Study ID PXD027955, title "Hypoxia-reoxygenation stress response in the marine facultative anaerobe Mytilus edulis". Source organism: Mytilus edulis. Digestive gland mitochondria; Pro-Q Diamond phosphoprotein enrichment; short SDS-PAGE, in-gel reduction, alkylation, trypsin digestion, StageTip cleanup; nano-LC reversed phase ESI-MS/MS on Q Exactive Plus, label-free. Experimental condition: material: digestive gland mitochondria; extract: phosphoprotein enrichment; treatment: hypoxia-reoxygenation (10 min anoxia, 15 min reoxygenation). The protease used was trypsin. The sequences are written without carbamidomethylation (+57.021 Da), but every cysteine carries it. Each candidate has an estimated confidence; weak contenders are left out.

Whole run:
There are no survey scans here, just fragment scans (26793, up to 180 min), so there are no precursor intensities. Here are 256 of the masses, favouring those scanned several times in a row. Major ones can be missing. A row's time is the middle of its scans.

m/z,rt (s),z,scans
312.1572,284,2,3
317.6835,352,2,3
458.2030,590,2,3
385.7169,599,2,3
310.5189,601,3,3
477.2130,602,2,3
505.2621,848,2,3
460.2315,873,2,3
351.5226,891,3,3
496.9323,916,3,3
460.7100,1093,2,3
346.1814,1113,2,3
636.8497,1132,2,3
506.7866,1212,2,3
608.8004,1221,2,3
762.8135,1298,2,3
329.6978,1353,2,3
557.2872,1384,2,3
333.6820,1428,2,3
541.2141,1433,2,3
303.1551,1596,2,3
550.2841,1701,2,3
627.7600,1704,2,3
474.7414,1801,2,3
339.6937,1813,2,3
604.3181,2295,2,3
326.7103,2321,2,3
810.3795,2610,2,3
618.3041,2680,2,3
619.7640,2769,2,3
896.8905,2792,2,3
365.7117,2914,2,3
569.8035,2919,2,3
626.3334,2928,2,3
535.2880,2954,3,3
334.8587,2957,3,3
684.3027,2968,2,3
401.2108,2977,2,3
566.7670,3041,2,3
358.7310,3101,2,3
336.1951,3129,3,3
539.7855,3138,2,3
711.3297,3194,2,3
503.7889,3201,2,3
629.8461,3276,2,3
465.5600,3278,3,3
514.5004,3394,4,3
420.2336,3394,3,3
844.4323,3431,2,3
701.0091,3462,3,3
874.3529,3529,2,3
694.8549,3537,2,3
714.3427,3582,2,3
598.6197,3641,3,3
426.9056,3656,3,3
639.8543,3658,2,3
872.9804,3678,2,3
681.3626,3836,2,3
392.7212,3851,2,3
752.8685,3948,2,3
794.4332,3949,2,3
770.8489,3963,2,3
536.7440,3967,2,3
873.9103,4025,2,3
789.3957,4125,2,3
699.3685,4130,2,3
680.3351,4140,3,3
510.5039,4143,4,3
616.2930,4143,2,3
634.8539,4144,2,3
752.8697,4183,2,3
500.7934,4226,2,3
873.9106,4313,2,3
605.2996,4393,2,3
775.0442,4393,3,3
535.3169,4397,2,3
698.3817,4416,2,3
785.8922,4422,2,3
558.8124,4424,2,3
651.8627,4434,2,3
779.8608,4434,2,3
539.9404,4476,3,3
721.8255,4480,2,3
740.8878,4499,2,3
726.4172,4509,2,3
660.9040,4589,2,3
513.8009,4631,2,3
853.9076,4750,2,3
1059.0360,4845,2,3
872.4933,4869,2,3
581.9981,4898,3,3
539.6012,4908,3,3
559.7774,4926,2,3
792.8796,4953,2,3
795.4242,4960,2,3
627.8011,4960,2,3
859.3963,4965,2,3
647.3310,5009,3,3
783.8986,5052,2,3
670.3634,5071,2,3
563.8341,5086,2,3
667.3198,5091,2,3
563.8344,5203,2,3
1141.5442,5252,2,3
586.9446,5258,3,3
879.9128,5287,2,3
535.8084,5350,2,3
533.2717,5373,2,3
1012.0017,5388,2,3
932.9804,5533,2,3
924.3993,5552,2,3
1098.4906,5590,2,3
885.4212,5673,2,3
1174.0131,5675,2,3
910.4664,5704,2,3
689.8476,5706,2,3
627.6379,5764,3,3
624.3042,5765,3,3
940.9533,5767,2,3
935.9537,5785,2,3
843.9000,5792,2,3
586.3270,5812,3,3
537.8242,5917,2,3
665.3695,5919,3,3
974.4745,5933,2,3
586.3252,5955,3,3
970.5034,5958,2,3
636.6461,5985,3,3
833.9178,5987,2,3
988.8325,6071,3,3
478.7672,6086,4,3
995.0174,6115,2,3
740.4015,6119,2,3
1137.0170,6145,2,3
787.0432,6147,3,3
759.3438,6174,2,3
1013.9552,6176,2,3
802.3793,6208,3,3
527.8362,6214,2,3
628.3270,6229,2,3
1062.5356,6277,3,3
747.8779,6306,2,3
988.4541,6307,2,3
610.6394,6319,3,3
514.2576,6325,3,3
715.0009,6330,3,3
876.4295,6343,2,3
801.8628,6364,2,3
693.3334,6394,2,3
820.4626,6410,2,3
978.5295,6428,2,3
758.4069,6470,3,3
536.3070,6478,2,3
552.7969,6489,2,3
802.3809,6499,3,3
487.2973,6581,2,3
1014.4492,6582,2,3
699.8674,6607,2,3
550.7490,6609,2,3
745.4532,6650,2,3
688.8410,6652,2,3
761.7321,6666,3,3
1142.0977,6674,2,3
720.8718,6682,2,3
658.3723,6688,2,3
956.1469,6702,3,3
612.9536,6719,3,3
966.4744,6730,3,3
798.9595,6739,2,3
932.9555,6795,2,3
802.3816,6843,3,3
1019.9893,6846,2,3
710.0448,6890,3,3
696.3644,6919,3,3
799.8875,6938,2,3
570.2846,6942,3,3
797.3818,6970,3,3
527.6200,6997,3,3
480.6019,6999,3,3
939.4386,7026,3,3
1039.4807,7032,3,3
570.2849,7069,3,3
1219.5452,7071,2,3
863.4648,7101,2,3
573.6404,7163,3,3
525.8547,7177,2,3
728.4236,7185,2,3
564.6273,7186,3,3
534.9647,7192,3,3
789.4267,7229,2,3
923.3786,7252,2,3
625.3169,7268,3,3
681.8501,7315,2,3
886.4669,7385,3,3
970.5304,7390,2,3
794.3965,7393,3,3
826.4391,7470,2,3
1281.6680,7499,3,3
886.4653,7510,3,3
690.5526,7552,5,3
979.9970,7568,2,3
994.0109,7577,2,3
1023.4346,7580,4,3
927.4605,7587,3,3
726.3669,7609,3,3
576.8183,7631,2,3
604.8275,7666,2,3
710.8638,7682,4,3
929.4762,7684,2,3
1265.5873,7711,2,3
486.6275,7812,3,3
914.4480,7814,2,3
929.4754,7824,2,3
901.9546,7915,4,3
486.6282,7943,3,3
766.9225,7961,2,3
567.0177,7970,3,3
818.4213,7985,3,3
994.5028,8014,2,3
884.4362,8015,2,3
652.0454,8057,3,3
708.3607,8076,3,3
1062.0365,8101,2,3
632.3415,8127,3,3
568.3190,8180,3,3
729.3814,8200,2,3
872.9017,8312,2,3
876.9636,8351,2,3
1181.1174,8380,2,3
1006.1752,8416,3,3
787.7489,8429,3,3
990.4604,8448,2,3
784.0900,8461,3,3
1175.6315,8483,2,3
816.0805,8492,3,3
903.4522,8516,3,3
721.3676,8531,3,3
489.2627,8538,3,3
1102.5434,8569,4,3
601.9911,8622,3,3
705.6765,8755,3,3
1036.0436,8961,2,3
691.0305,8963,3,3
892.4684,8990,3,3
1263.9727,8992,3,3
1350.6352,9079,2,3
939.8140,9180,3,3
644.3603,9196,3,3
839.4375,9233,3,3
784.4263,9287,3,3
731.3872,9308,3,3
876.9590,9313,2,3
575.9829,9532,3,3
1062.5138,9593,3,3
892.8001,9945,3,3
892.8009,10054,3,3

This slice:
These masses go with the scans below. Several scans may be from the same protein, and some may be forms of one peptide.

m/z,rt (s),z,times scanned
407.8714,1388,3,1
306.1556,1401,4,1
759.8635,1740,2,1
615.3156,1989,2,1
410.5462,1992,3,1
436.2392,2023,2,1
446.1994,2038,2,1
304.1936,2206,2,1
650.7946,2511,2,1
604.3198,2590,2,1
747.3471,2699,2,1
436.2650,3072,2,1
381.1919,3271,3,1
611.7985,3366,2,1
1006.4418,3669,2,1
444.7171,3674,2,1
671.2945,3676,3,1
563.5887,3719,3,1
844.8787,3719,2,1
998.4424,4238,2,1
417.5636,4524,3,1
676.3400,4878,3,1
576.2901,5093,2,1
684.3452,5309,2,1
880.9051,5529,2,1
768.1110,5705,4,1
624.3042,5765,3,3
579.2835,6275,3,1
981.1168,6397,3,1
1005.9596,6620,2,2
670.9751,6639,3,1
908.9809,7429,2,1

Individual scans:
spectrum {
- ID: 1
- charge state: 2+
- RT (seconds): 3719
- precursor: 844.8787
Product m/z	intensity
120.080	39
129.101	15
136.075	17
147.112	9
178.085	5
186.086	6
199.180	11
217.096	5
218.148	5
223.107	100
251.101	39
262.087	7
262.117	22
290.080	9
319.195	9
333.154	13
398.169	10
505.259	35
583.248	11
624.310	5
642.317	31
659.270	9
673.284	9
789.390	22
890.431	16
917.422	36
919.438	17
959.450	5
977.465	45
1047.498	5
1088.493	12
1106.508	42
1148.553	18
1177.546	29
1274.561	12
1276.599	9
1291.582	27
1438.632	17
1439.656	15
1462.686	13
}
Peak labels: 147.112 y1 +K | 218.148 y2 +A | 319.195 y3 +T | 505.259 y5 +GE | 642.317 y6 +H | 789.390 y7 +F | 890.431 y8 +T | 977.465 y9 +S | 1106.508 y10 +E | 1177.546 y11 +A | 1291.582 y12 +N | 251.101 b2 +SY | 398.169 b3 +F | 583.248 b5 +NA | 129.101 y1-H2O | 624.310 y6-H2O | 959.450 y9-H2O | 1088.493 y10-H2O | 1274.561 y12-NH3 | 223.107 a2 | 186.086 internal NA | 262.117 internal FN | 333.154 internal FNA | 120.080 imm. F | 136.075 imm. Y
Ranked matches:
1. SYFNAESTFHGETAK - very strong
From: AMPH (MEDL_17398, A0A8S3R7Y7)

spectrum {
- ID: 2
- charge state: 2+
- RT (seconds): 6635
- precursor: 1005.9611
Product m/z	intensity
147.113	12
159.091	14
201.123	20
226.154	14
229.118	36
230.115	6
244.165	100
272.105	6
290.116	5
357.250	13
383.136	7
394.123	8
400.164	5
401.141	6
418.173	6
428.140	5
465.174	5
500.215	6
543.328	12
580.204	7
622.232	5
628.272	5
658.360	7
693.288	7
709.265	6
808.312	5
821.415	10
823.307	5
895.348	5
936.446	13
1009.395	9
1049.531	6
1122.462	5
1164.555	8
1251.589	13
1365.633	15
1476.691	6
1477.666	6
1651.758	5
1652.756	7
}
Peak labels: 147.113 y1 +K | 244.165 y2 +P | 357.250 y3 +I | 543.328 y4 +W | 658.360 y5 +D | 821.415 y6 +Y | 936.446 y7 +D | 1049.531 y8 +I | 1164.555 y9 +D | 1251.589 y10 +S | 1365.633 y11 +N | 1651.758 y14 +GTQ | 229.118 b2 +VE | 226.154 y2-H2O | 500.215 b5-H2O | 628.272 b6-H2O | 201.123 a2 | 230.115 internal TQ | 272.105 internal MGT-H2O | 290.116 internal MGT | 394.123 internal DYD | 418.173 internal MGTQ | 465.174 internal YDW | 580.204 internal DYDW | 159.091 imm. W | 1652.756 y14 iso1
Ranked matches:
1. VEMGTQNSDIDYDWIPK - very strong
From: Translocon-associated protein subunit alpha (MEDL_60177, A0A8S3V1R7)

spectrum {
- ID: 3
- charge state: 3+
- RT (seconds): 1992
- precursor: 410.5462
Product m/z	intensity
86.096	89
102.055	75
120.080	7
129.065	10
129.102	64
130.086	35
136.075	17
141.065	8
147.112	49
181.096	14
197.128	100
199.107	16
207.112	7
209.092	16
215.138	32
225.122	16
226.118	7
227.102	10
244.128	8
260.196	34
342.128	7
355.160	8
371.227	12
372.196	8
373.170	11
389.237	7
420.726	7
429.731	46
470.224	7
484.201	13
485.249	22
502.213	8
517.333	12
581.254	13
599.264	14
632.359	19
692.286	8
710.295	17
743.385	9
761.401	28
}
Peak labels: 147.112 y1 +K | 260.196 y2 +I | 389.237 y3 +E | 517.333 y4 +K | 632.359 y5 +D | 761.401 y6 +E | 429.731 y7++ +P | 129.102 y1-H2O | 130.086 y1-NH3 | 371.227 y3-H2O | 743.385 y6-H2O | 372.196 y6-H2O++ | 420.726 y7-H2O++ | 485.249 y8-H2O++ | 225.122 b2-H2O | 102.055 a1 | 215.138 a2 | 199.107 internal EP-CO | 209.092 internal EP-H2O | 227.102 internal EP | 244.128 internal DK | 342.128 internal PED | 355.160 internal EDK-H2O | 373.170 internal EDK | 470.224 internal PEDK | 502.213 internal EDKE | 599.264 internal PEDKE | 86.096 imm. L/I
Ranked matches:
1. ELEPEDKEIK - very strong
From: Uncharacterized protein (MEDL_12583, A0A8S3QXK3)

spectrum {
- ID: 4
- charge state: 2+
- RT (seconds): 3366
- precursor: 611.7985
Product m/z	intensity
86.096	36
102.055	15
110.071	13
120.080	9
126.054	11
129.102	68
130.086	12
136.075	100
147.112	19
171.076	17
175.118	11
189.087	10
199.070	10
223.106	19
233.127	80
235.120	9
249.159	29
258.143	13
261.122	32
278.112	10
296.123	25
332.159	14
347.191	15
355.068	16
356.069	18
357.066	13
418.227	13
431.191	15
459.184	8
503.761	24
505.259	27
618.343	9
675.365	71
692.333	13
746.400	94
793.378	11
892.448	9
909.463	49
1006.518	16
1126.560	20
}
Peak labels: 147.112 y1 +K | 347.191 y3 +AE | 418.227 y4 +A | 505.259 y5 +S | 618.343 y6 +L | 675.365 y7 +G | 746.400 y8 +A | 909.463 y9 +Y | 1006.518 y10 +P | 503.761 y10++ | 129.102 y1-H2O | 130.086 y1-NH3 | 258.143 y2-H2O | 199.070 b2-H2O | 296.123 b3-H2O | 459.184 b4-H2O | 102.055 a1 | 189.087 a2 | 233.127 internal PY-CO | 261.122 internal PY | 332.159 internal PYA | 86.096 imm. L/I | 136.075 imm. Y
Ranked matches:
1. ESPYAGLSAAEK - very strong
From: TIM21-like protein, mitochondrial (MEDL_50818, A0A8S3TXW2)

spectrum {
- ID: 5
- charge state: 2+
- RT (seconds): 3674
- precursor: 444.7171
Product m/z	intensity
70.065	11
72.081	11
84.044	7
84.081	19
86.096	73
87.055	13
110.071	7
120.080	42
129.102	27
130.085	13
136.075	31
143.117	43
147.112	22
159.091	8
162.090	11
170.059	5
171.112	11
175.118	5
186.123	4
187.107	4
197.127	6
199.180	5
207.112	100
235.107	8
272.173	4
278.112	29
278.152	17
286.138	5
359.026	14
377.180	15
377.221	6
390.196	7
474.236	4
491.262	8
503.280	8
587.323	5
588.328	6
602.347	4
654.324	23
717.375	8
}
Peak labels: 147.112 y1 +K | 278.152 y2 +M | 377.221 y3 +V | 491.262 y4 +N | 654.324 y5 +Y | 235.107 b2 +SF | 129.102 y1-H2O | 130.085 y1-NH3 | 474.236 y4-NH3 | 207.112 a2 | 278.112 internal YN | 377.180 internal YNV | 72.081 imm. V | 84.081 imm. K-NH3 | 87.055 imm. N | 120.080 imm. F | 136.075 imm. Y
Ranked matches:
1. SFYNVMK - very strong
From: AMPH (MEDL_17398, A0A8S3R7Y7)
Probably mixed in: GLDVLNEK [z=2] - 171.112 b2 | 286.138 b3 | 390.196 y3 | 503.280 y4 | 602.347 y5 | 717.375 y6

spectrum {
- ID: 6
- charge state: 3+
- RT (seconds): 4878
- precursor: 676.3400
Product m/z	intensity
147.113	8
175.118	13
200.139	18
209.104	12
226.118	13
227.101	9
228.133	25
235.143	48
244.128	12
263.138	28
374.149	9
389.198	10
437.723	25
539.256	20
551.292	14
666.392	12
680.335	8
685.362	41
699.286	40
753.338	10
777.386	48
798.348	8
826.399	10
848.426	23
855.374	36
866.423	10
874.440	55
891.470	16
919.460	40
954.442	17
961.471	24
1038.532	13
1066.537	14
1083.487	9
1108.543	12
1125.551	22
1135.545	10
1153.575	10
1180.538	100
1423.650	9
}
Peak labels: 175.118 y1 +R | 551.292 y5 | 680.335 y6 +E | 777.386 y7 +P | 389.198 y7++ | 874.440 y8 +P | 437.723 y8++ | 961.471 y9 +S | 1108.543 y10 +F | 685.362 b6 | 848.426 b7 +Y | 919.460 b8 +A | 1066.537 b9 +F | 1135.545 b10-H2O | 891.470 a8 | 1038.532 a9 | 227.101 internal PE
Ranked matches:
1. RQATVEYAFSPPESFAAR - very strong
From: Translocon-associated protein subunit alpha (MEDL_60177, A0A8S3V1R7)

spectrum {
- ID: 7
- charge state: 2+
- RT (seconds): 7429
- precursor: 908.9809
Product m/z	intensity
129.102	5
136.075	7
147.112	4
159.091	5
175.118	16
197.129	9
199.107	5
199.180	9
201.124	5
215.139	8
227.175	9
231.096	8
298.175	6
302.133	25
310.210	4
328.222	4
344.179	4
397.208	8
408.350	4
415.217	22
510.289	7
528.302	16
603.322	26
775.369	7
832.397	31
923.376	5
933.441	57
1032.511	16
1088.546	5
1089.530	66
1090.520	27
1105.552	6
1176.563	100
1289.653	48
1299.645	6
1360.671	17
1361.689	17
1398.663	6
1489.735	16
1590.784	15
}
Peak labels: 175.118 y1 +R | 603.322 y4 +ELW | 775.369 y6 +GD | 832.397 y7 +G | 933.441 y8 +T | 1032.511 y9 +V | 1089.530 y10 +G | 1176.563 y11 +S | 1289.653 y12 +L | 1360.671 y13 +A | 1489.735 y14 +E | 1590.784 y15 +T | 227.175 b2 +IL | 328.222 b3 +T | 528.302 b5 +EA | 310.210 b3-H2O | 510.289 b5-H2O | 199.180 a2 | 197.129 internal LT-H2O | 201.124 internal LS | 215.139 internal LT | 231.096 internal TE | 302.133 internal TEA | 344.179 internal LTE | 415.217 internal LTEA | 159.091 imm. W
Ranked matches:
1. ILTEALSGVTGGDELWR - strong
From: endothelin-converting enzyme 1 (MEDL_24137, A0A8S3RYZ5)

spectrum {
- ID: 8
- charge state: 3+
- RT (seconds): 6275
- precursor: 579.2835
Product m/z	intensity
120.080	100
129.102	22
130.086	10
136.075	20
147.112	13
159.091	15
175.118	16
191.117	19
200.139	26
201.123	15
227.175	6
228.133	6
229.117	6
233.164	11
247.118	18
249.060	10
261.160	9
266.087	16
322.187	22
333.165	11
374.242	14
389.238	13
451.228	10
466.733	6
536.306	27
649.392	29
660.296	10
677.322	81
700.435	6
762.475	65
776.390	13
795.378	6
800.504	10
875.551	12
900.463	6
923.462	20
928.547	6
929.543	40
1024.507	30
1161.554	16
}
Peak labels: 175.118 y1 +R | 322.187 y2 +F | 451.228 y3 +E | 677.322 y5 +PE | 776.390 y6 +V | 923.462 y7 +F | 1024.507 y8 +T | 1161.554 y9 +H | 660.296 y5-NH3 | 795.378 b7-H2O | 191.117 a2 | 201.123 internal DL-CO | 229.117 internal DL | 120.080 imm. F
Ranked matches:
1. FADLQHTFVPEEFR - very strong
From: Protein NATD1 (MEDL_37163, A0A8S3SWA7)

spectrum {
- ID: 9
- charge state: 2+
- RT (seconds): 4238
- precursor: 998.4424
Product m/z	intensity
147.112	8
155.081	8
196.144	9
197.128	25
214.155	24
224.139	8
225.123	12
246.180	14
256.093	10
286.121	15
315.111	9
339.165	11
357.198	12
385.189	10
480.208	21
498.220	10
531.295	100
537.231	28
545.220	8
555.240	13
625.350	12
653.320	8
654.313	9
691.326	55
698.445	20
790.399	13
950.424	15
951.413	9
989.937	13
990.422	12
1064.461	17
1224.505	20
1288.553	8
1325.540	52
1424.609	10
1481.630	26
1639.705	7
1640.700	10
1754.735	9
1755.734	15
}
Peak labels: 147.112 y1 +K | 246.180 y2 +V | 531.295 y5 +PGM | 691.326 y6 +C | 790.399 y7 +V | 950.424 y8 +C | 1064.461 y9 +N | 1224.505 y10 +C | 1325.540 y11 +T | 1424.609 y12 +V | 1481.630 y13 +G | 1639.705 y15 +GT | 1754.735 y16 +D | 224.139 b2-H2O | 225.123 b2-NH3 | 339.165 b3-H2O | 498.220 b5-NH3 | 555.240 b6-NH3 | 653.320 b7-H2O | 654.313 b7-NH3 | 214.155 a2 | 989.937 precursor-NH3++ | 155.081 internal PG | 286.121 internal PGM | 315.111 internal CPG | 385.189 internal PGMV | 1640.700 y15 iso1 | 1755.734 y16 iso1
Ranked matches:
1. QLDGTGVTCNCVCPGMVK - very strong
From: Uncharacterized protein (MEDL_12583, A0A8S3QXK3)

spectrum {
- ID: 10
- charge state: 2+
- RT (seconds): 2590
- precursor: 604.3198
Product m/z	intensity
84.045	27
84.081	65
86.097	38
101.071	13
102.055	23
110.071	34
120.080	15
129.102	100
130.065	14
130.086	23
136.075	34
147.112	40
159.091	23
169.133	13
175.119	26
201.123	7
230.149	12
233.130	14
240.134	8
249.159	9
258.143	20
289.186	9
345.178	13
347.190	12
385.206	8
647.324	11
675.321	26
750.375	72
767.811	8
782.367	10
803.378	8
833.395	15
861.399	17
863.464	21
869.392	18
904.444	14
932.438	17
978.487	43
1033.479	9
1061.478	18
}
Peak labels: 175.119 y1 +R | 750.375 y6 | 863.464 y7 +L | 978.487 y8 +D | 230.149 b2 +TK | 345.178 b3 +D | 84.045 imm. E-H2O | 84.081 imm. K-NH3 | 86.097 imm. L/I | 102.055 imm. E | 136.075 imm. Y
Ranked matches:
1. TKDLPYSVER - strong
From: Large ribosomal subunit protein mL49 (MEDL_61967, A0A8S3UYR2)

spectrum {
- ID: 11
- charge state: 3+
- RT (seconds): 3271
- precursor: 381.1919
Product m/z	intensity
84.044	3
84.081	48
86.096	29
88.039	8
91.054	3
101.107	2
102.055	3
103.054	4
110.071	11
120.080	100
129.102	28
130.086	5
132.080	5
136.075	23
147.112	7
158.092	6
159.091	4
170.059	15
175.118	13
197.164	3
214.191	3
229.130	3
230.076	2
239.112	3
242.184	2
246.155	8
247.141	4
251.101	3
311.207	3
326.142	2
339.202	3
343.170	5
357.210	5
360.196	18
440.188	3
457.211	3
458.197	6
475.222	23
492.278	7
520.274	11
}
Peak labels: 175.118 y1 +R | 246.155 y2 +A | 360.196 y3 +N | 475.222 y4 +D | 242.184 b2 +KL | 357.210 b3 +D | 520.274 b4 +Y | 158.092 y1-NH3 | 229.130 y2-NH3 | 343.170 y3-NH3 | 457.211 y4-H2O | 458.197 y4-NH3 | 339.202 b3-H2O | 101.107 a1 | 214.191 a2 | 492.278 a4 | 230.076 internal DN | 84.081 imm. K-NH3 | 86.096 imm. L/I | 88.039 imm. D | 120.080 imm. F | 136.075 imm. Y
Ranked matches:
1. KLDYFDNAR - very strong
From: AMPH (MEDL_17398, A0A8S3R7Y7)

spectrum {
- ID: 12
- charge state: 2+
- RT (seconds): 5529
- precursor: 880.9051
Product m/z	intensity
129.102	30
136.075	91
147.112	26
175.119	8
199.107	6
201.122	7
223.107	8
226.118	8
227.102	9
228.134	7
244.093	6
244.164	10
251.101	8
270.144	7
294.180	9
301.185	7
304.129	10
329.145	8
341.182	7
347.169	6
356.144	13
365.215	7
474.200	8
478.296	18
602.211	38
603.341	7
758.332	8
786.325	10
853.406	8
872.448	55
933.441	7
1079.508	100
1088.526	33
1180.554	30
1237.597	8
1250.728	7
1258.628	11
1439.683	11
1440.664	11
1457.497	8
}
Peak labels: 147.112 y1 +K | 294.180 y2 +F | 365.215 y3 +A | 478.296 y4 +L | 853.406 y7 +EMD | 1079.508 y9 +PE | 1180.554 y10 +T | 1439.683 y13 +STA | 129.102 y1-H2O | 304.129 b3-H2O | 199.107 internal TP | 223.107 internal SY-CO | 227.102 internal PE | 251.101 internal SY | 270.144 internal ATP | 356.144 internal PEE | 602.211 internal PEEMD | 136.075 imm. Y
Ranked matches:
1. ASYSTATPEEMDLAFK - very strong
From: Kynurenine/alpha-aminoadipate aminotransferase, mitochondrial (MEDL_25957, A0A8S3RZ12)

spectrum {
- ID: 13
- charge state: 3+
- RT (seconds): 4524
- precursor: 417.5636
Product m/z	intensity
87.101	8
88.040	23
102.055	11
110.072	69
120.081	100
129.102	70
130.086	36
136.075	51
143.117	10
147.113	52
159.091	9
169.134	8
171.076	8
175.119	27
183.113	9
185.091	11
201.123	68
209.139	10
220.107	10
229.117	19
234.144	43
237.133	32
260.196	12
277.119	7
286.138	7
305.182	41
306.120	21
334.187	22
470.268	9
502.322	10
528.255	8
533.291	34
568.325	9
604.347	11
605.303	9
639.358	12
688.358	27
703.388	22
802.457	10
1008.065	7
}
Peak labels: 147.113 y1 +K | 234.144 y2 +S | 305.182 y3 +A | 533.291 y5 +DL | 703.388 y7 +GI | 802.457 y8 +V | 470.268 y9++ +H | 568.325 y11++ +PV | 605.303 b6 | 129.102 y1-H2O | 130.086 y1-NH3 | 201.123 y4-NH3++ | 88.040 a1 | 185.091 a2 | 209.139 internal VH-CO | 229.117 internal ID | 237.133 internal VH | 286.138 internal GID | 334.187 internal PVH | 110.072 imm. H
Ranked matches:
1. DPVHVGIDLASK - very strong
From: EPS8 (MEDL_2286, A0A8S3PSI6)

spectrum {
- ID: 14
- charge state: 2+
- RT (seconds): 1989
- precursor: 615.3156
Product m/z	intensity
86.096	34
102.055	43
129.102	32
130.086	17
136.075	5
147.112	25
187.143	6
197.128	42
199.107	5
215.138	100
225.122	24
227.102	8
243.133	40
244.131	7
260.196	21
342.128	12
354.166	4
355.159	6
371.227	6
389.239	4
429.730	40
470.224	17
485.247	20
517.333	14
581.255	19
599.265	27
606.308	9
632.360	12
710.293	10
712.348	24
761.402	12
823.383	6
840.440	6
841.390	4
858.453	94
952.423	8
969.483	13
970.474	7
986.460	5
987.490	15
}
Same neutral mass as scan 3, at another charge and at about the same time. The peaks in common include that scan's y1, y2, y3, y4, y5, y6 and y7++.
Peak labels: 147.112 y1 +K | 260.196 y2 +I | 389.239 y3 +E | 517.333 y4 +K | 632.360 y5 +D | 761.402 y6 +E | 858.453 y7 +P | 429.730 y7++ | 987.490 y8 +E | 243.133 b2 +EL | 841.390 b7 | 129.102 y1-H2O | 130.086 y1-NH3 | 371.227 y3-H2O | 840.440 y7-H2O | 969.483 y8-H2O | 970.474 y8-NH3 | 485.247 y8-H2O++ | 225.122 b2-H2O | 354.166 b3-H2O | 823.383 b7-H2O | 952.423 b8-H2O | 102.055 a1 | 215.138 a2 | 606.308 precursor-H2O++ | 199.107 internal EP-CO | 227.102 internal EP | 244.131 internal DK | 342.128 internal PED | 470.224 internal PEDK | 599.265 internal PEDKE | 712.348 internal PEDKEI | 86.096 imm. L/I
Ranked matches:
1. ELEPEDKEIK - very strong
From: Uncharacterized protein (MEDL_12583, A0A8S3QXK3)

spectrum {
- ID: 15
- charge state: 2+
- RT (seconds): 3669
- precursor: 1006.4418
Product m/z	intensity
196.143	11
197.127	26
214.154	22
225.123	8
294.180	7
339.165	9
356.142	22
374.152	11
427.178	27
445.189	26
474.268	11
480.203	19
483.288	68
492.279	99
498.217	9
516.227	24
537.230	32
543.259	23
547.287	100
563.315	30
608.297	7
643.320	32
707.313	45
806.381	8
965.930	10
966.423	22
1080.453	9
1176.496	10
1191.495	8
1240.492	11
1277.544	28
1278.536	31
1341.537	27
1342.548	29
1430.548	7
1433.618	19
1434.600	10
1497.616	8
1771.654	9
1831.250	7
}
Relative to scan 9, this peptide measures about 16.00 Da heavier. Shifted by that mass: scan 9's y5 to 547.287, y6 to 707.313, y7 to 806.381, y8 to 966.423, y9 to 1080.453.
Peak labels: 547.287 y5 | 707.313 y6 +C | 806.381 y7 +V | 966.423 y8 +C | 1080.453 y9 +N | 1240.492 y10 +C | 1341.537 y11 +T | 1497.616 y13 +GV | 483.288 y5-CH4SO | 643.320 y6-CH4SO | 1433.618 y13-CH4SO | 225.123 b2-NH3 | 339.165 b3-H2O | 498.217 b5-NH3 | 214.154 a2 | 1342.548 y11 iso1
Ranked matches:
1. QLDGTGVTCNCVCPGM(ox)VK - strong
From: Uncharacterized protein (MEDL_12583, A0A8S3QXK3)

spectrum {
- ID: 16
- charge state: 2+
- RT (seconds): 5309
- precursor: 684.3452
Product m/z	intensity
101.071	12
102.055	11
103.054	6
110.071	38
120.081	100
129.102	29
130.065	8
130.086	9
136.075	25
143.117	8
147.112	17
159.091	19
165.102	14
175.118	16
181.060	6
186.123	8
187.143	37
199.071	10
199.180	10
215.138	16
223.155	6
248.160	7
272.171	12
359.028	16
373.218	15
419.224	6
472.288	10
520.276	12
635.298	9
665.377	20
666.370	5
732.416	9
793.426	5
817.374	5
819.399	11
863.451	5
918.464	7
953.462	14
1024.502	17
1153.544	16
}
Peak labels: 175.118 y1 +R | 665.377 y5 | 793.426 y6 +Q | 953.462 y7 +C | 1024.502 y8 +A | 1153.544 y9 +E | 215.138 b2 +TL | 187.143 a2 | 101.071 imm. Q | 102.055 imm. E | 120.081 imm. F
Ranked matches:
1. TLEACQPFFVR - very strong
From: MYO7A (MEDL_20676, A0A8S3RCS0)

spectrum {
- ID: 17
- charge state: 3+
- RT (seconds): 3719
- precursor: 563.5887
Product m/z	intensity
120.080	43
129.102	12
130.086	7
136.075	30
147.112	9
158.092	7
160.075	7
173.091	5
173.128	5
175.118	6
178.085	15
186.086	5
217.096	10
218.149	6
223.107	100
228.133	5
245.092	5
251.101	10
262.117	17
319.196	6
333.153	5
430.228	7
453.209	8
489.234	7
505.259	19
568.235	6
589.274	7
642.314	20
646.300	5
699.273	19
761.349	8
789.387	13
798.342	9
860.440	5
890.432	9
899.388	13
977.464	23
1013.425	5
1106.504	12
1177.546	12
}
The same neutral mass as scan 1, in a different charge state and at about the same time. The peaks in common include that scan's y3, y5, y6, y7, y8, y9, y10 and y11.
Peak labels: 147.112 y1 +K | 218.149 y2 +A | 319.196 y3 +T | 505.259 y5 +GE | 642.314 y6 +H | 789.387 y7 +F | 890.432 y8 +T | 977.464 y9 +S | 489.234 y9++ | 1106.504 y10 +E | 1177.546 y11 +A | 589.274 y11++ | 646.300 y12++ +N | 251.101 b2 +SY | 129.102 y1-H2O | 130.086 y1-NH3 | 430.228 y4-H2O | 223.107 a2 | 158.092 internal NA-CO | 173.091 internal TA | 186.086 internal NA | 262.117 internal FN | 333.153 internal FNA | 120.080 imm. F | 136.075 imm. Y
Ranked matches:
1. SYFNAESTFHGETAK - very strong
From: AMPH (MEDL_17398, A0A8S3R7Y7)

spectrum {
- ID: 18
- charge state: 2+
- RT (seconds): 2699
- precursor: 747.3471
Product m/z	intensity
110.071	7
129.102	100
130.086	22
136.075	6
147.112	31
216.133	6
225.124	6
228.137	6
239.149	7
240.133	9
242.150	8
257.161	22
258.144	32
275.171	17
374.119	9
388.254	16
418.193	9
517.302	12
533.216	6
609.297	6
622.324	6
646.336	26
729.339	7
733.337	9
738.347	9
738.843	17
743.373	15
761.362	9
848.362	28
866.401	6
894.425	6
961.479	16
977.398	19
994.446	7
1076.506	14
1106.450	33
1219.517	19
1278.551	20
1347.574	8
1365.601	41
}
Peak labels: 147.112 y1 +K | 275.171 y2 +Q | 388.254 y3 +L | 517.302 y4 +E | 646.336 y5 +E | 761.362 y6 +D | 961.479 y8 +SL | 1076.506 y9 +D | 1278.551 y11 +SD | 1365.601 y12 +S | 216.133 b2 +KS | 418.193 b4 +SD | 533.216 b5 +D | 733.337 b7 +SL | 848.362 b8 +D | 977.398 b9 +E | 1106.450 b10 +E | 1219.517 b11 +L | 1347.574 b12 +Q | 129.102 y1-H2O | 130.086 y1-NH3 | 257.161 y2-H2O | 258.144 y2-NH3 | 738.347 precursor-H2O++ | 738.843 precursor-NH3++ | 242.150 internal LQ | 374.119 internal DEE
Ranked matches:
1. KSSDDSLDEELQK - strong
From: Uncharacterized protein (MEDL_12583, A0A8S3QXK3)

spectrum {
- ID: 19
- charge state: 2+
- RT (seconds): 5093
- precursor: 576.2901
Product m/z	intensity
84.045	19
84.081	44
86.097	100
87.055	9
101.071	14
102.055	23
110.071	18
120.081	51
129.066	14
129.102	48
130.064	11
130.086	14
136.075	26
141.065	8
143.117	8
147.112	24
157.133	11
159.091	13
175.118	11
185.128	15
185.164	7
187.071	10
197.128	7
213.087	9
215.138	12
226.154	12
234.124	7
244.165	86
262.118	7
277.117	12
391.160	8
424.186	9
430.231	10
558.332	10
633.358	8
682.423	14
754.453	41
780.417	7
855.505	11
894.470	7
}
Peak labels: 147.112 y1 +K | 244.165 y2 +P | 633.358 y5 +EFI | 894.470 y7 +NF | 129.066 b2 +AG | 129.102 y1-H2O | 130.086 y1-NH3 | 226.154 y2-H2O | 101.071 a2 | 187.071 internal GE | 234.124 internal NF-CO | 262.118 internal NF | 277.117 internal FE | 391.160 internal ENF | 424.186 internal FEF | 84.045 imm. E-H2O | 84.081 imm. K-NH3 | 86.097 imm. L/I | 87.055 imm. N | 102.055 imm. E | 120.081 imm. F
Ranked matches:
1. AGENFEFIPK - very strong
From: Cathepsin B-like cysteine proteinase (MEDL_62727, A0A8S3UY23)

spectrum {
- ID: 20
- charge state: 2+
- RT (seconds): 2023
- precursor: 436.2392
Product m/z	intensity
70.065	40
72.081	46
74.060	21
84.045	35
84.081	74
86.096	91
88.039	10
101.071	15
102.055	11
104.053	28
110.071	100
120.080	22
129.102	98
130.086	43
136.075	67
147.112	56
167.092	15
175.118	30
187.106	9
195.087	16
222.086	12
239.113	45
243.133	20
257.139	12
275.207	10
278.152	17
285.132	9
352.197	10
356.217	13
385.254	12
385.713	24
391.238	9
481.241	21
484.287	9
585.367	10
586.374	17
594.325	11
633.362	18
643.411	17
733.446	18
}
Peak labels: 147.112 y1 +K | 278.152 y2 +M | 391.238 y3 +L | 633.362 y5 +LE | 385.713 y6++ +H | 239.113 b2 +TH | 352.197 b3 +L | 481.241 b4 +E | 594.325 b5 +L | 129.102 y1-H2O | 130.086 y1-NH3 | 74.060 a1 | 243.133 internal LE | 356.217 internal LEL | 84.045 imm. E-H2O | 84.081 imm. K-NH3 | 86.096 imm. L/I | 102.055 imm. E | 104.053 imm. M | 110.071 imm. H
Ranked matches:
1. THLELMK - very strong
From: AIF1 (MEDL_35695, A0A8S3SW58)

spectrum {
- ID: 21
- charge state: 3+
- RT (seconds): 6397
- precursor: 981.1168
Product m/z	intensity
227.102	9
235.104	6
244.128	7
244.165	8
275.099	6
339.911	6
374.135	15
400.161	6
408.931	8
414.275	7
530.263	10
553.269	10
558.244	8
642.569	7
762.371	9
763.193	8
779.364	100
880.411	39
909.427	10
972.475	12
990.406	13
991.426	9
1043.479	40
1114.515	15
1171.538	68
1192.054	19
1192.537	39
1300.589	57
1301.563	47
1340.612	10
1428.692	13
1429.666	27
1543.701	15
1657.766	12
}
Peak labels: 553.269 y4 | 779.364 y6 +PE | 880.411 y7 +T | 1043.479 y8 +Y | 1114.515 y9 +A | 1171.538 y10 +G | 1300.589 y11 +E | 1428.692 y12 +K | 1543.701 y13 +D | 1192.054 y20++ | 990.406 b9 | 227.102 internal PE | 244.128 internal DK | 374.135 internal PEM(ox)
Ranked matches:
1. APEM(ox)LSTEDFFLDKEGAYTPEQSYR at M+1 - strong
From: Uncharacterized protein (MEDL_12583, A0A8S3QXK3)

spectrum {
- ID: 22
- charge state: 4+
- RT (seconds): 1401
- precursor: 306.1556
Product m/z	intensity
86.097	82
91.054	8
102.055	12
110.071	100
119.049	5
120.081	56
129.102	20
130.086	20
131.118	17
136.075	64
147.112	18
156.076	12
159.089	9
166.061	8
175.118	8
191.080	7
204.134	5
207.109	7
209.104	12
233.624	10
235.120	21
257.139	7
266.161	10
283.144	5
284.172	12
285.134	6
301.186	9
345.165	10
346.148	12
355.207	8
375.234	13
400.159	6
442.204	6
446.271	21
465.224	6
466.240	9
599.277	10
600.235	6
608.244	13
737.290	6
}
Peak labels: 147.112 y1 +K | 284.172 y2 +H | 355.207 y3 +A | 599.277 y5 +DE | 442.204 y7++ +HF | 129.102 y1-H2O | 130.086 y1-NH3 | 266.161 y2-H2O | 466.240 y4-H2O | 233.624 y4-H2O++ | 209.104 internal AH | 235.120 internal PH | 257.139 internal HF-CO | 285.134 internal HF | 400.159 internal HFD | 86.097 imm. L/I | 102.055 imm. E | 110.071 imm. H | 120.081 imm. F
Ranked matches:
1. LQPHFDEAHK - very strong
From: GST (MEDL_23377, A0A8S3RSB2)

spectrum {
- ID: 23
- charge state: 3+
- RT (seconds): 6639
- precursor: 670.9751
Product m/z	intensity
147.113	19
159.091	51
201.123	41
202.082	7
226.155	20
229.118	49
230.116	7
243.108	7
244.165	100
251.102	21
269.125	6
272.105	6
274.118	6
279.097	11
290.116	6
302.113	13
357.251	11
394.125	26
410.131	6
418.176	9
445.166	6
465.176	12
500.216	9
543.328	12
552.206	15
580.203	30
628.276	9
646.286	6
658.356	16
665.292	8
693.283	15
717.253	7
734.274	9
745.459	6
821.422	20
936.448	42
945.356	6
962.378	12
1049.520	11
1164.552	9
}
Same neutral mass as scan 2, in a different charge state and at about the same time. Shared peaks include that scan's y2, y3, y4, y5, y6, y7, y8 and y9.
Peak labels: 147.113 y1 +K | 244.165 y2 +P | 357.251 y3 +I | 543.328 y4 +W | 658.356 y5 +D | 821.422 y6 +Y | 936.448 y7 +D | 1049.520 y8 +I | 1164.552 y9 +D | 229.118 b2 +VE | 646.286 b6 | 962.378 b9 +NSD | 226.155 y2-H2O | 500.216 b5-H2O | 628.276 b6-H2O | 945.356 b9-NH3 | 201.123 a2 | 665.292 precursor-NH3+++ | 202.082 internal NS | 243.108 internal QN | 251.102 internal DY-CO | 272.105 internal MGT-H2O | 274.118 internal DW-CO | 279.097 internal DY | 290.116 internal MGT | 302.113 internal DW | 394.125 internal DYD | 418.176 internal MGTQ | 445.166 internal QNSD | 465.176 internal YDW | 580.203 internal DYDW | 159.091 imm. W
Ranked matches:
1. VEMGTQNSDIDYDWIPK - very strong
From: Translocon-associated protein subunit alpha (MEDL_60177, A0A8S3V1R7)

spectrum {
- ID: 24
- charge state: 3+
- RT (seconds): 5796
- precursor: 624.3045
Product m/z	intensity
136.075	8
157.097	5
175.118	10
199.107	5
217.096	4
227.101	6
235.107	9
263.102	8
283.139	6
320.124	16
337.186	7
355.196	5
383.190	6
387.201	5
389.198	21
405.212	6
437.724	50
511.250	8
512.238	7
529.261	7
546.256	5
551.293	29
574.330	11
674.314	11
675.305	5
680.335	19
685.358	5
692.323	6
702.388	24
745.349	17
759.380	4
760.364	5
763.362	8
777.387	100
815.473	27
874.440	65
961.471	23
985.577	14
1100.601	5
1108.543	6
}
Against scan 6, this peptide measures about 156.11 Da lighter. The peaks in common include scan 6's y5, y6, y7, y7++, y8, y8++, y9 and y10. Shifted by that mass: scan 6's b6 to 529.261 (b5 here), b7 to 692.323 (b6 here), b8 to 763.362 (b7 here).
Peak labels: 175.118 y1 +R | 551.293 y5 | 680.335 y6 +E | 777.387 y7 +P | 389.198 y7++ | 874.440 y8 +P | 437.724 y8++ | 961.471 y9 +S | 1108.543 y10 +F | 529.261 b5 | 692.323 b6 +Y | 763.362 b7 +A | 759.380 y7-H2O | 760.364 y7-NH3 | 546.256 y10-NH3++ | 283.139 b3-H2O | 383.190 b4-NH3 | 511.250 b5-H2O | 512.238 b5-NH3 | 674.314 b6-H2O | 745.349 b7-H2O | 199.107 internal PE-CO | 227.101 internal PE | 235.107 internal YA | 136.075 imm. Y
Ranked matches:
1. QATVEYAFSPPESFAAR - very strong
From: Translocon-associated protein subunit alpha (MEDL_60177, A0A8S3V1R7)

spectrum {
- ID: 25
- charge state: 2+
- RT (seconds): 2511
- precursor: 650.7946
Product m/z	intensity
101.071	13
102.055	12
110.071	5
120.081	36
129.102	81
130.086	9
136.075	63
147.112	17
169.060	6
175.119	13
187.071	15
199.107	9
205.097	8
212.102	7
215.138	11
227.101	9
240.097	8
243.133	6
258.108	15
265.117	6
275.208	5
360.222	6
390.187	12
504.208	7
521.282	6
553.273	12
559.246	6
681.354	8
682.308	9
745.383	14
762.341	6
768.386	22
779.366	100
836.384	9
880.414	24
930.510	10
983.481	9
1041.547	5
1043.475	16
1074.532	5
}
Peak labels: 175.119 y1 +R | 553.273 y4 +QSY | 682.308 y5 +E | 779.366 y6 +P | 390.187 y6++ | 880.414 y7 +T | 1043.475 y8 +Y | 187.071 b2 +EG | 258.108 b3 +A | 762.341 y6-NH3 | 169.060 b2-H2O | 240.097 b3-H2O | 504.208 b5-H2O | 102.055 a1 | 199.107 internal TP | 227.101 internal PE | 265.117 internal YT | 101.071 imm. Q | 136.075 imm. Y
Ranked matches:
1. EGAYTPEQSYR - very strong
From: Uncharacterized protein (MEDL_12583, A0A8S3QXK3)

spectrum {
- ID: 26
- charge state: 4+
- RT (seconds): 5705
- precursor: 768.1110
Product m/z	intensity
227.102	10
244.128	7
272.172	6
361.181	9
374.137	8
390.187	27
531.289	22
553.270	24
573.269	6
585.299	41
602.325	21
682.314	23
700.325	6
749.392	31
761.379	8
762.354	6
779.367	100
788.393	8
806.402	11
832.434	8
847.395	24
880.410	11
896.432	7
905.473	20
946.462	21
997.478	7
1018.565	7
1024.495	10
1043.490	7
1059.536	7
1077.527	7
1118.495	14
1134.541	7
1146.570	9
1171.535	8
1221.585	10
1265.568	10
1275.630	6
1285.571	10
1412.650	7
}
Peak labels: 553.270 y4 | 682.314 y5 +E | 779.367 y6 +P | 390.187 y6++ | 880.410 y7 +T | 1171.535 y10 +GAY | 573.269 b5 | 1118.495 b10 | 1265.568 b11 +F | 1412.650 b12 +F | 227.102 internal PE | 244.128 internal DK | 374.137 internal PEM(ox)
Ranked matches:
1. KAPEM(ox)LSTEDFFLDKEGAYTPEQSYR at M+1 - strong
From: Uncharacterized protein (MEDL_12583, A0A8S3QXK3)

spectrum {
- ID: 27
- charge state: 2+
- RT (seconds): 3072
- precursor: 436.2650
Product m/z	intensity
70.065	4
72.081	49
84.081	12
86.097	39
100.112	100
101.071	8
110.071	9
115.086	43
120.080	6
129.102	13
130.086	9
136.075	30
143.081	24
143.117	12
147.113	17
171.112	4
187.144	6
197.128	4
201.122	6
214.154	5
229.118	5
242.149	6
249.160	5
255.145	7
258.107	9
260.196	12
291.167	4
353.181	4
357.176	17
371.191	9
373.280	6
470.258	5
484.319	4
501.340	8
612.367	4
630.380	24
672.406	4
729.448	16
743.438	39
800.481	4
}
Peak labels: 147.113 y1 +K | 260.196 y2 +L | 373.280 y3 +I | 501.340 y4 +Q | 630.380 y5 +E | 729.448 y6 +V | 800.481 y7 +A | 143.081 b2 +AA | 242.149 b3 +V | 371.191 b4 +E | 129.102 y1-H2O | 130.086 y1-NH3 | 612.367 y5-H2O | 353.181 b4-H2O | 115.086 a2 | 214.154 a3 | 143.117 internal AV-CO | 171.112 internal AV | 201.122 internal VE-CO | 229.118 internal VE | 258.107 internal EQ | 357.176 internal VEQ | 470.258 internal VEQI | 72.081 imm. V | 84.081 imm. K-NH3 | 86.097 imm. L/I | 101.071 imm. Q
Ranked matches:
1. AAVEQILK - very strong
From: Uncharacterized protein (MEDL_12583, A0A8S3QXK3)

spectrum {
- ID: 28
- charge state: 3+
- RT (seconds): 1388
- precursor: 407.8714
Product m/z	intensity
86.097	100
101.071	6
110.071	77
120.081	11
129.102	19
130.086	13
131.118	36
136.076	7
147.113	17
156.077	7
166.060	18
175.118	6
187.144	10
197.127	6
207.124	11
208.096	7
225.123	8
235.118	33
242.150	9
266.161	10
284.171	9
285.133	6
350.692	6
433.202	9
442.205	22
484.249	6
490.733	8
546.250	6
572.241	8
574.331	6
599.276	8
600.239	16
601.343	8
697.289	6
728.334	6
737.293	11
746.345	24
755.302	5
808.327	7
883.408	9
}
The same neutral mass as scan 22, in a different charge state and at about the same time. The peaks in common include that scan's y1, y2, y5 and y7++.
Peak labels: 147.113 y1 +K | 284.171 y2 +H | 484.249 y4 +EA | 599.276 y5 +D | 746.345 y6 +F | 883.408 y7 +H | 442.205 y7++ | 490.733 y8++ +P | 242.150 b2 +LQ | 129.102 y1-H2O | 130.086 y1-NH3 | 266.161 y2-H2O | 728.334 y6-H2O | 433.202 y7-H2O++ | 546.250 y9-NH3++ | 225.123 b2-NH3 | 207.124 internal PH-CO | 235.118 internal PH | 285.133 internal HF | 697.289 internal PHFDEA | 86.097 imm. L/I | 101.071 imm. Q | 110.071 imm. H | 120.081 imm. F
Ranked matches:
1. LQPHFDEAHK - very strong
From: GST (MEDL_23377, A0A8S3RSB2)

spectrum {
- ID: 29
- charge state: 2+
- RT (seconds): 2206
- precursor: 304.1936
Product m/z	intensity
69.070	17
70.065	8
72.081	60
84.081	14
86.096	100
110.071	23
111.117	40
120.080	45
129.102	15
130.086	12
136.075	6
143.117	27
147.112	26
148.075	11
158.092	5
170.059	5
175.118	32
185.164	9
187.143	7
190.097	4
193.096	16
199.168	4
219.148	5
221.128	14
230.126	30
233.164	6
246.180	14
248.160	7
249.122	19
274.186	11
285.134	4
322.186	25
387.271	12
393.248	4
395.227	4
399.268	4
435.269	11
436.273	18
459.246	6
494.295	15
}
Peak labels: none
Ranked matches: no peptide assigned

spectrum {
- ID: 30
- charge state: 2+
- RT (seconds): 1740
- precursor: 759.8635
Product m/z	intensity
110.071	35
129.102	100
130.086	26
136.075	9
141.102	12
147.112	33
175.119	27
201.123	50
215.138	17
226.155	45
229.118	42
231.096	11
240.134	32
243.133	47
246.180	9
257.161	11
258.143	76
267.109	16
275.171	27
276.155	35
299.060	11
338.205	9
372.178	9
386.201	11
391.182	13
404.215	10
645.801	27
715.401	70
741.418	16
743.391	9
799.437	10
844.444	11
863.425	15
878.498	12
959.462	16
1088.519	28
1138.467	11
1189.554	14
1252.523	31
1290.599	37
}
Peak labels: 147.112 y1 +K | 276.155 y2 +E | 391.182 y3 +D | 715.401 y6 +PKV | 844.444 y7 +E | 959.462 y8 +D | 1088.519 y9 +E | 1189.554 y10 +T | 1290.599 y11 +T | 645.801 y11++ | 229.118 b2 +VE | 129.102 y1-H2O | 130.086 y1-NH3 | 258.143 y2-H2O | 201.123 a2 | 226.155 internal PK | 231.096 internal ET
Ranked matches:
1. VETTEDEPKVDEK - very strong
From: Uncharacterized protein (MEDL_12583, A0A8S3QXK3)

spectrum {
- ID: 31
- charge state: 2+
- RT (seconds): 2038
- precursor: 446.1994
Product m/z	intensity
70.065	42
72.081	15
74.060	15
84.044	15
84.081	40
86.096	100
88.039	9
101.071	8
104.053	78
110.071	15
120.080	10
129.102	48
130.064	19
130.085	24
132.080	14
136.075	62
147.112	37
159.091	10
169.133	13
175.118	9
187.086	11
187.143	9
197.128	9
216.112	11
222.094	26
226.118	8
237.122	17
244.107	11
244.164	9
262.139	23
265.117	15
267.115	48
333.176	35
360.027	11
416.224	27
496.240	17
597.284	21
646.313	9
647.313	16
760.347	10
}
Peak labels: 147.112 y1 +K | 262.139 y2 +D | 333.176 y3 +A | 496.240 y4 +Y | 597.284 y5 +T | 760.347 y6 +Y | 129.102 y1-H2O | 130.085 y1-NH3 | 267.115 a2 | 74.060 imm. T | 84.081 imm. K-NH3 | 88.039 imm. D | 104.053 imm. M | 136.075 imm. Y
Ranked matches:
1. MYTYADK - very strong
From: Calcium uptake protein 3, mitochondrial (MEDL_36488, A0A8S3SX08)

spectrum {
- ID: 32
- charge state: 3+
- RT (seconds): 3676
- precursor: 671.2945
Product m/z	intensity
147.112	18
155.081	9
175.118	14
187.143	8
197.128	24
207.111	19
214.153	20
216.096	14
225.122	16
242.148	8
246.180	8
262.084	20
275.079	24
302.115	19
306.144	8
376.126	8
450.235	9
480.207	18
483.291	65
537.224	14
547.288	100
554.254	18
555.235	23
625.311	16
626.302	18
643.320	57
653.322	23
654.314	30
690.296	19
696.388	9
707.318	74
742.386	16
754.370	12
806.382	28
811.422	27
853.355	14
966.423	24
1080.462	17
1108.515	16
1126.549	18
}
The same neutral mass as scan 15, in a different charge state and at about the same time. The peaks in common include that scan's y5, y6, y7, y8 and y9.
Peak labels: 147.112 y1 +K | 246.180 y2 +V | 450.235 y4 +GM(ox) | 547.288 y5 +P | 707.318 y6 +C | 806.382 y7 +V | 966.423 y8 +C | 1080.462 y9 +N | 242.148 b2 +QL | 483.291 y5-CH4SO | 643.320 y6-CH4SO | 690.296 y6-NH3 | 742.386 y7-CH4SO | 225.122 b2-NH3 | 554.254 b6-H2O | 555.235 b6-NH3 | 653.322 b7-H2O | 654.314 b7-NH3 | 754.370 b8-H2O | 214.153 a2 | 155.081 internal PG | 216.096 internal GTG | 262.084 internal TC | 275.079 internal CN | 302.115 internal PGM(ox) | 376.126 internal TCN
Ranked matches:
1. QLDGTGVTCNCVCPGM(ox)VK - very strong
From: Uncharacterized protein (MEDL_12583, A0A8S3QXK3)

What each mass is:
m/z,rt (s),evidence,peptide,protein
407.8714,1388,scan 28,LQPHFDEAHK,GST (A0A8S3RSB2)
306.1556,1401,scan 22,LQPHFDEAHK,GST (A0A8S3RSB2)
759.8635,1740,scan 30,VETTEDEPKVDEK,Uncharacterized protein (A0A8S3QXK3)
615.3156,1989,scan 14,ELEPEDKEIK,Uncharacterized protein (A0A8S3QXK3)
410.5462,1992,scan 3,ELEPEDKEIK,Uncharacterized protein (A0A8S3QXK3)
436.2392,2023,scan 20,THLELMK,AIF1 (A0A8S3SW58)
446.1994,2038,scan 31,MYTYADK,"Calcium uptake protein 3, mitochondrial (A0A8S3SX08)"
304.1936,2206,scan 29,unknown,-
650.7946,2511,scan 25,EGAYTPEQSYR,Uncharacterized protein (A0A8S3QXK3)
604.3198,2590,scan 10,TKDLPYSVER,Large ribosomal subunit protein mL49 (A0A8S3UYR2)
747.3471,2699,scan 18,KSSDDSLDEELQK,Uncharacterized protein (A0A8S3QXK3)
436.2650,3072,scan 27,AAVEQILK,Uncharacterized protein (A0A8S3QXK3)
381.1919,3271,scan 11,KLDYFDNAR,AMPH (A0A8S3R7Y7)
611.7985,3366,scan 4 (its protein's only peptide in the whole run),ESPYAGLSAAEK,"TIM21-like protein, mitochondrial (A0A8S3TXW2) (rests on one peptide)"
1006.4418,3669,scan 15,QLDGTGVTCNCVCPGM(ox)VK,Uncharacterized protein (A0A8S3QXK3)
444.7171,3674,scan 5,SFYNVMK,AMPH (A0A8S3R7Y7)
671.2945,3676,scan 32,QLDGTGVTCNCVCPGM(ox)VK,Uncharacterized protein (A0A8S3QXK3)
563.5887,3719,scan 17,SYFNAESTFHGETAK,AMPH (A0A8S3R7Y7)
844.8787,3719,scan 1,SYFNAESTFHGETAK,AMPH (A0A8S3R7Y7)
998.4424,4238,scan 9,QLDGTGVTCNCVCPGMVK,Uncharacterized protein (A0A8S3QXK3)
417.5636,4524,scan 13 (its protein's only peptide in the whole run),DPVHVGIDLASK,EPS8 (A0A8S3PSI6) (rests on one peptide)
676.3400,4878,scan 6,RQATVEYAFSPPESFAAR,Translocon-associated protein subunit alpha (A0A8S3V1R7)
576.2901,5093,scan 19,AGENFEFIPK,Cathepsin B-like cysteine proteinase (A0A8S3UY23)
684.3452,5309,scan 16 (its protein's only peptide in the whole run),TLEACQPFFVR,MYO7A (A0A8S3RCS0) (rests on one peptide)
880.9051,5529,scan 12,ASYSTATPEEMDLAFK,"Kynurenine/alpha-aminoadipate aminotransferase, mitochondrial (A0A8S3RZ12)"
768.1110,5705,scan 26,KAPEM(ox)LSTEDFFLDKEGAYTPEQSYR at M+1,Uncharacterized protein (A0A8S3QXK3)
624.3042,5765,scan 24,QATVEYAFSPPESFAAR,Translocon-associated protein subunit alpha (A0A8S3V1R7)
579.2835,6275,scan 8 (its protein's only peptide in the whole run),FADLQHTFVPEEFR,Protein NATD1 (A0A8S3SWA7) (rests on one peptide)
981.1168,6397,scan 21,APEM(ox)LSTEDFFLDKEGAYTPEQSYR at M+1,Uncharacterized protein (A0A8S3QXK3)
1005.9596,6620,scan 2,VEMGTQNSDIDYDWIPK,Translocon-associated protein subunit alpha (A0A8S3V1R7)
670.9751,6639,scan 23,VEMGTQNSDIDYDWIPK,Translocon-associated protein subunit alpha (A0A8S3V1R7)
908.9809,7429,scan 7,ILTEALSGVTGGDELWR,endothelin-converting enzyme 1 (A0A8S3RYZ5)

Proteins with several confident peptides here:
- Scans 1, 5, 11 and 17: 3 peptides of AMPH (MEDL_17398, A0A8S3R7Y7). These scans cover residues 7-13, 70-78 and 137-151 of its 539 residues.
- Scans 2, 6, 23 and 24: 3 peptides of Translocon-associated protein subunit alpha (MEDL_60177, A0A8S3V1R7). These scans cover residues 136-153 and 230-246 of its 276 residues.
- Scans 3, 9, 14, 15, 18, 21, 25, 26, 27, 30 and 32: 8 peptides of Uncharacterized protein (MEDL_12583, A0A8S3QXK3). These scans cover residues 56-63, 168-193, 209-226, 293-305, 400-412 and 420-429 of its 446 residues.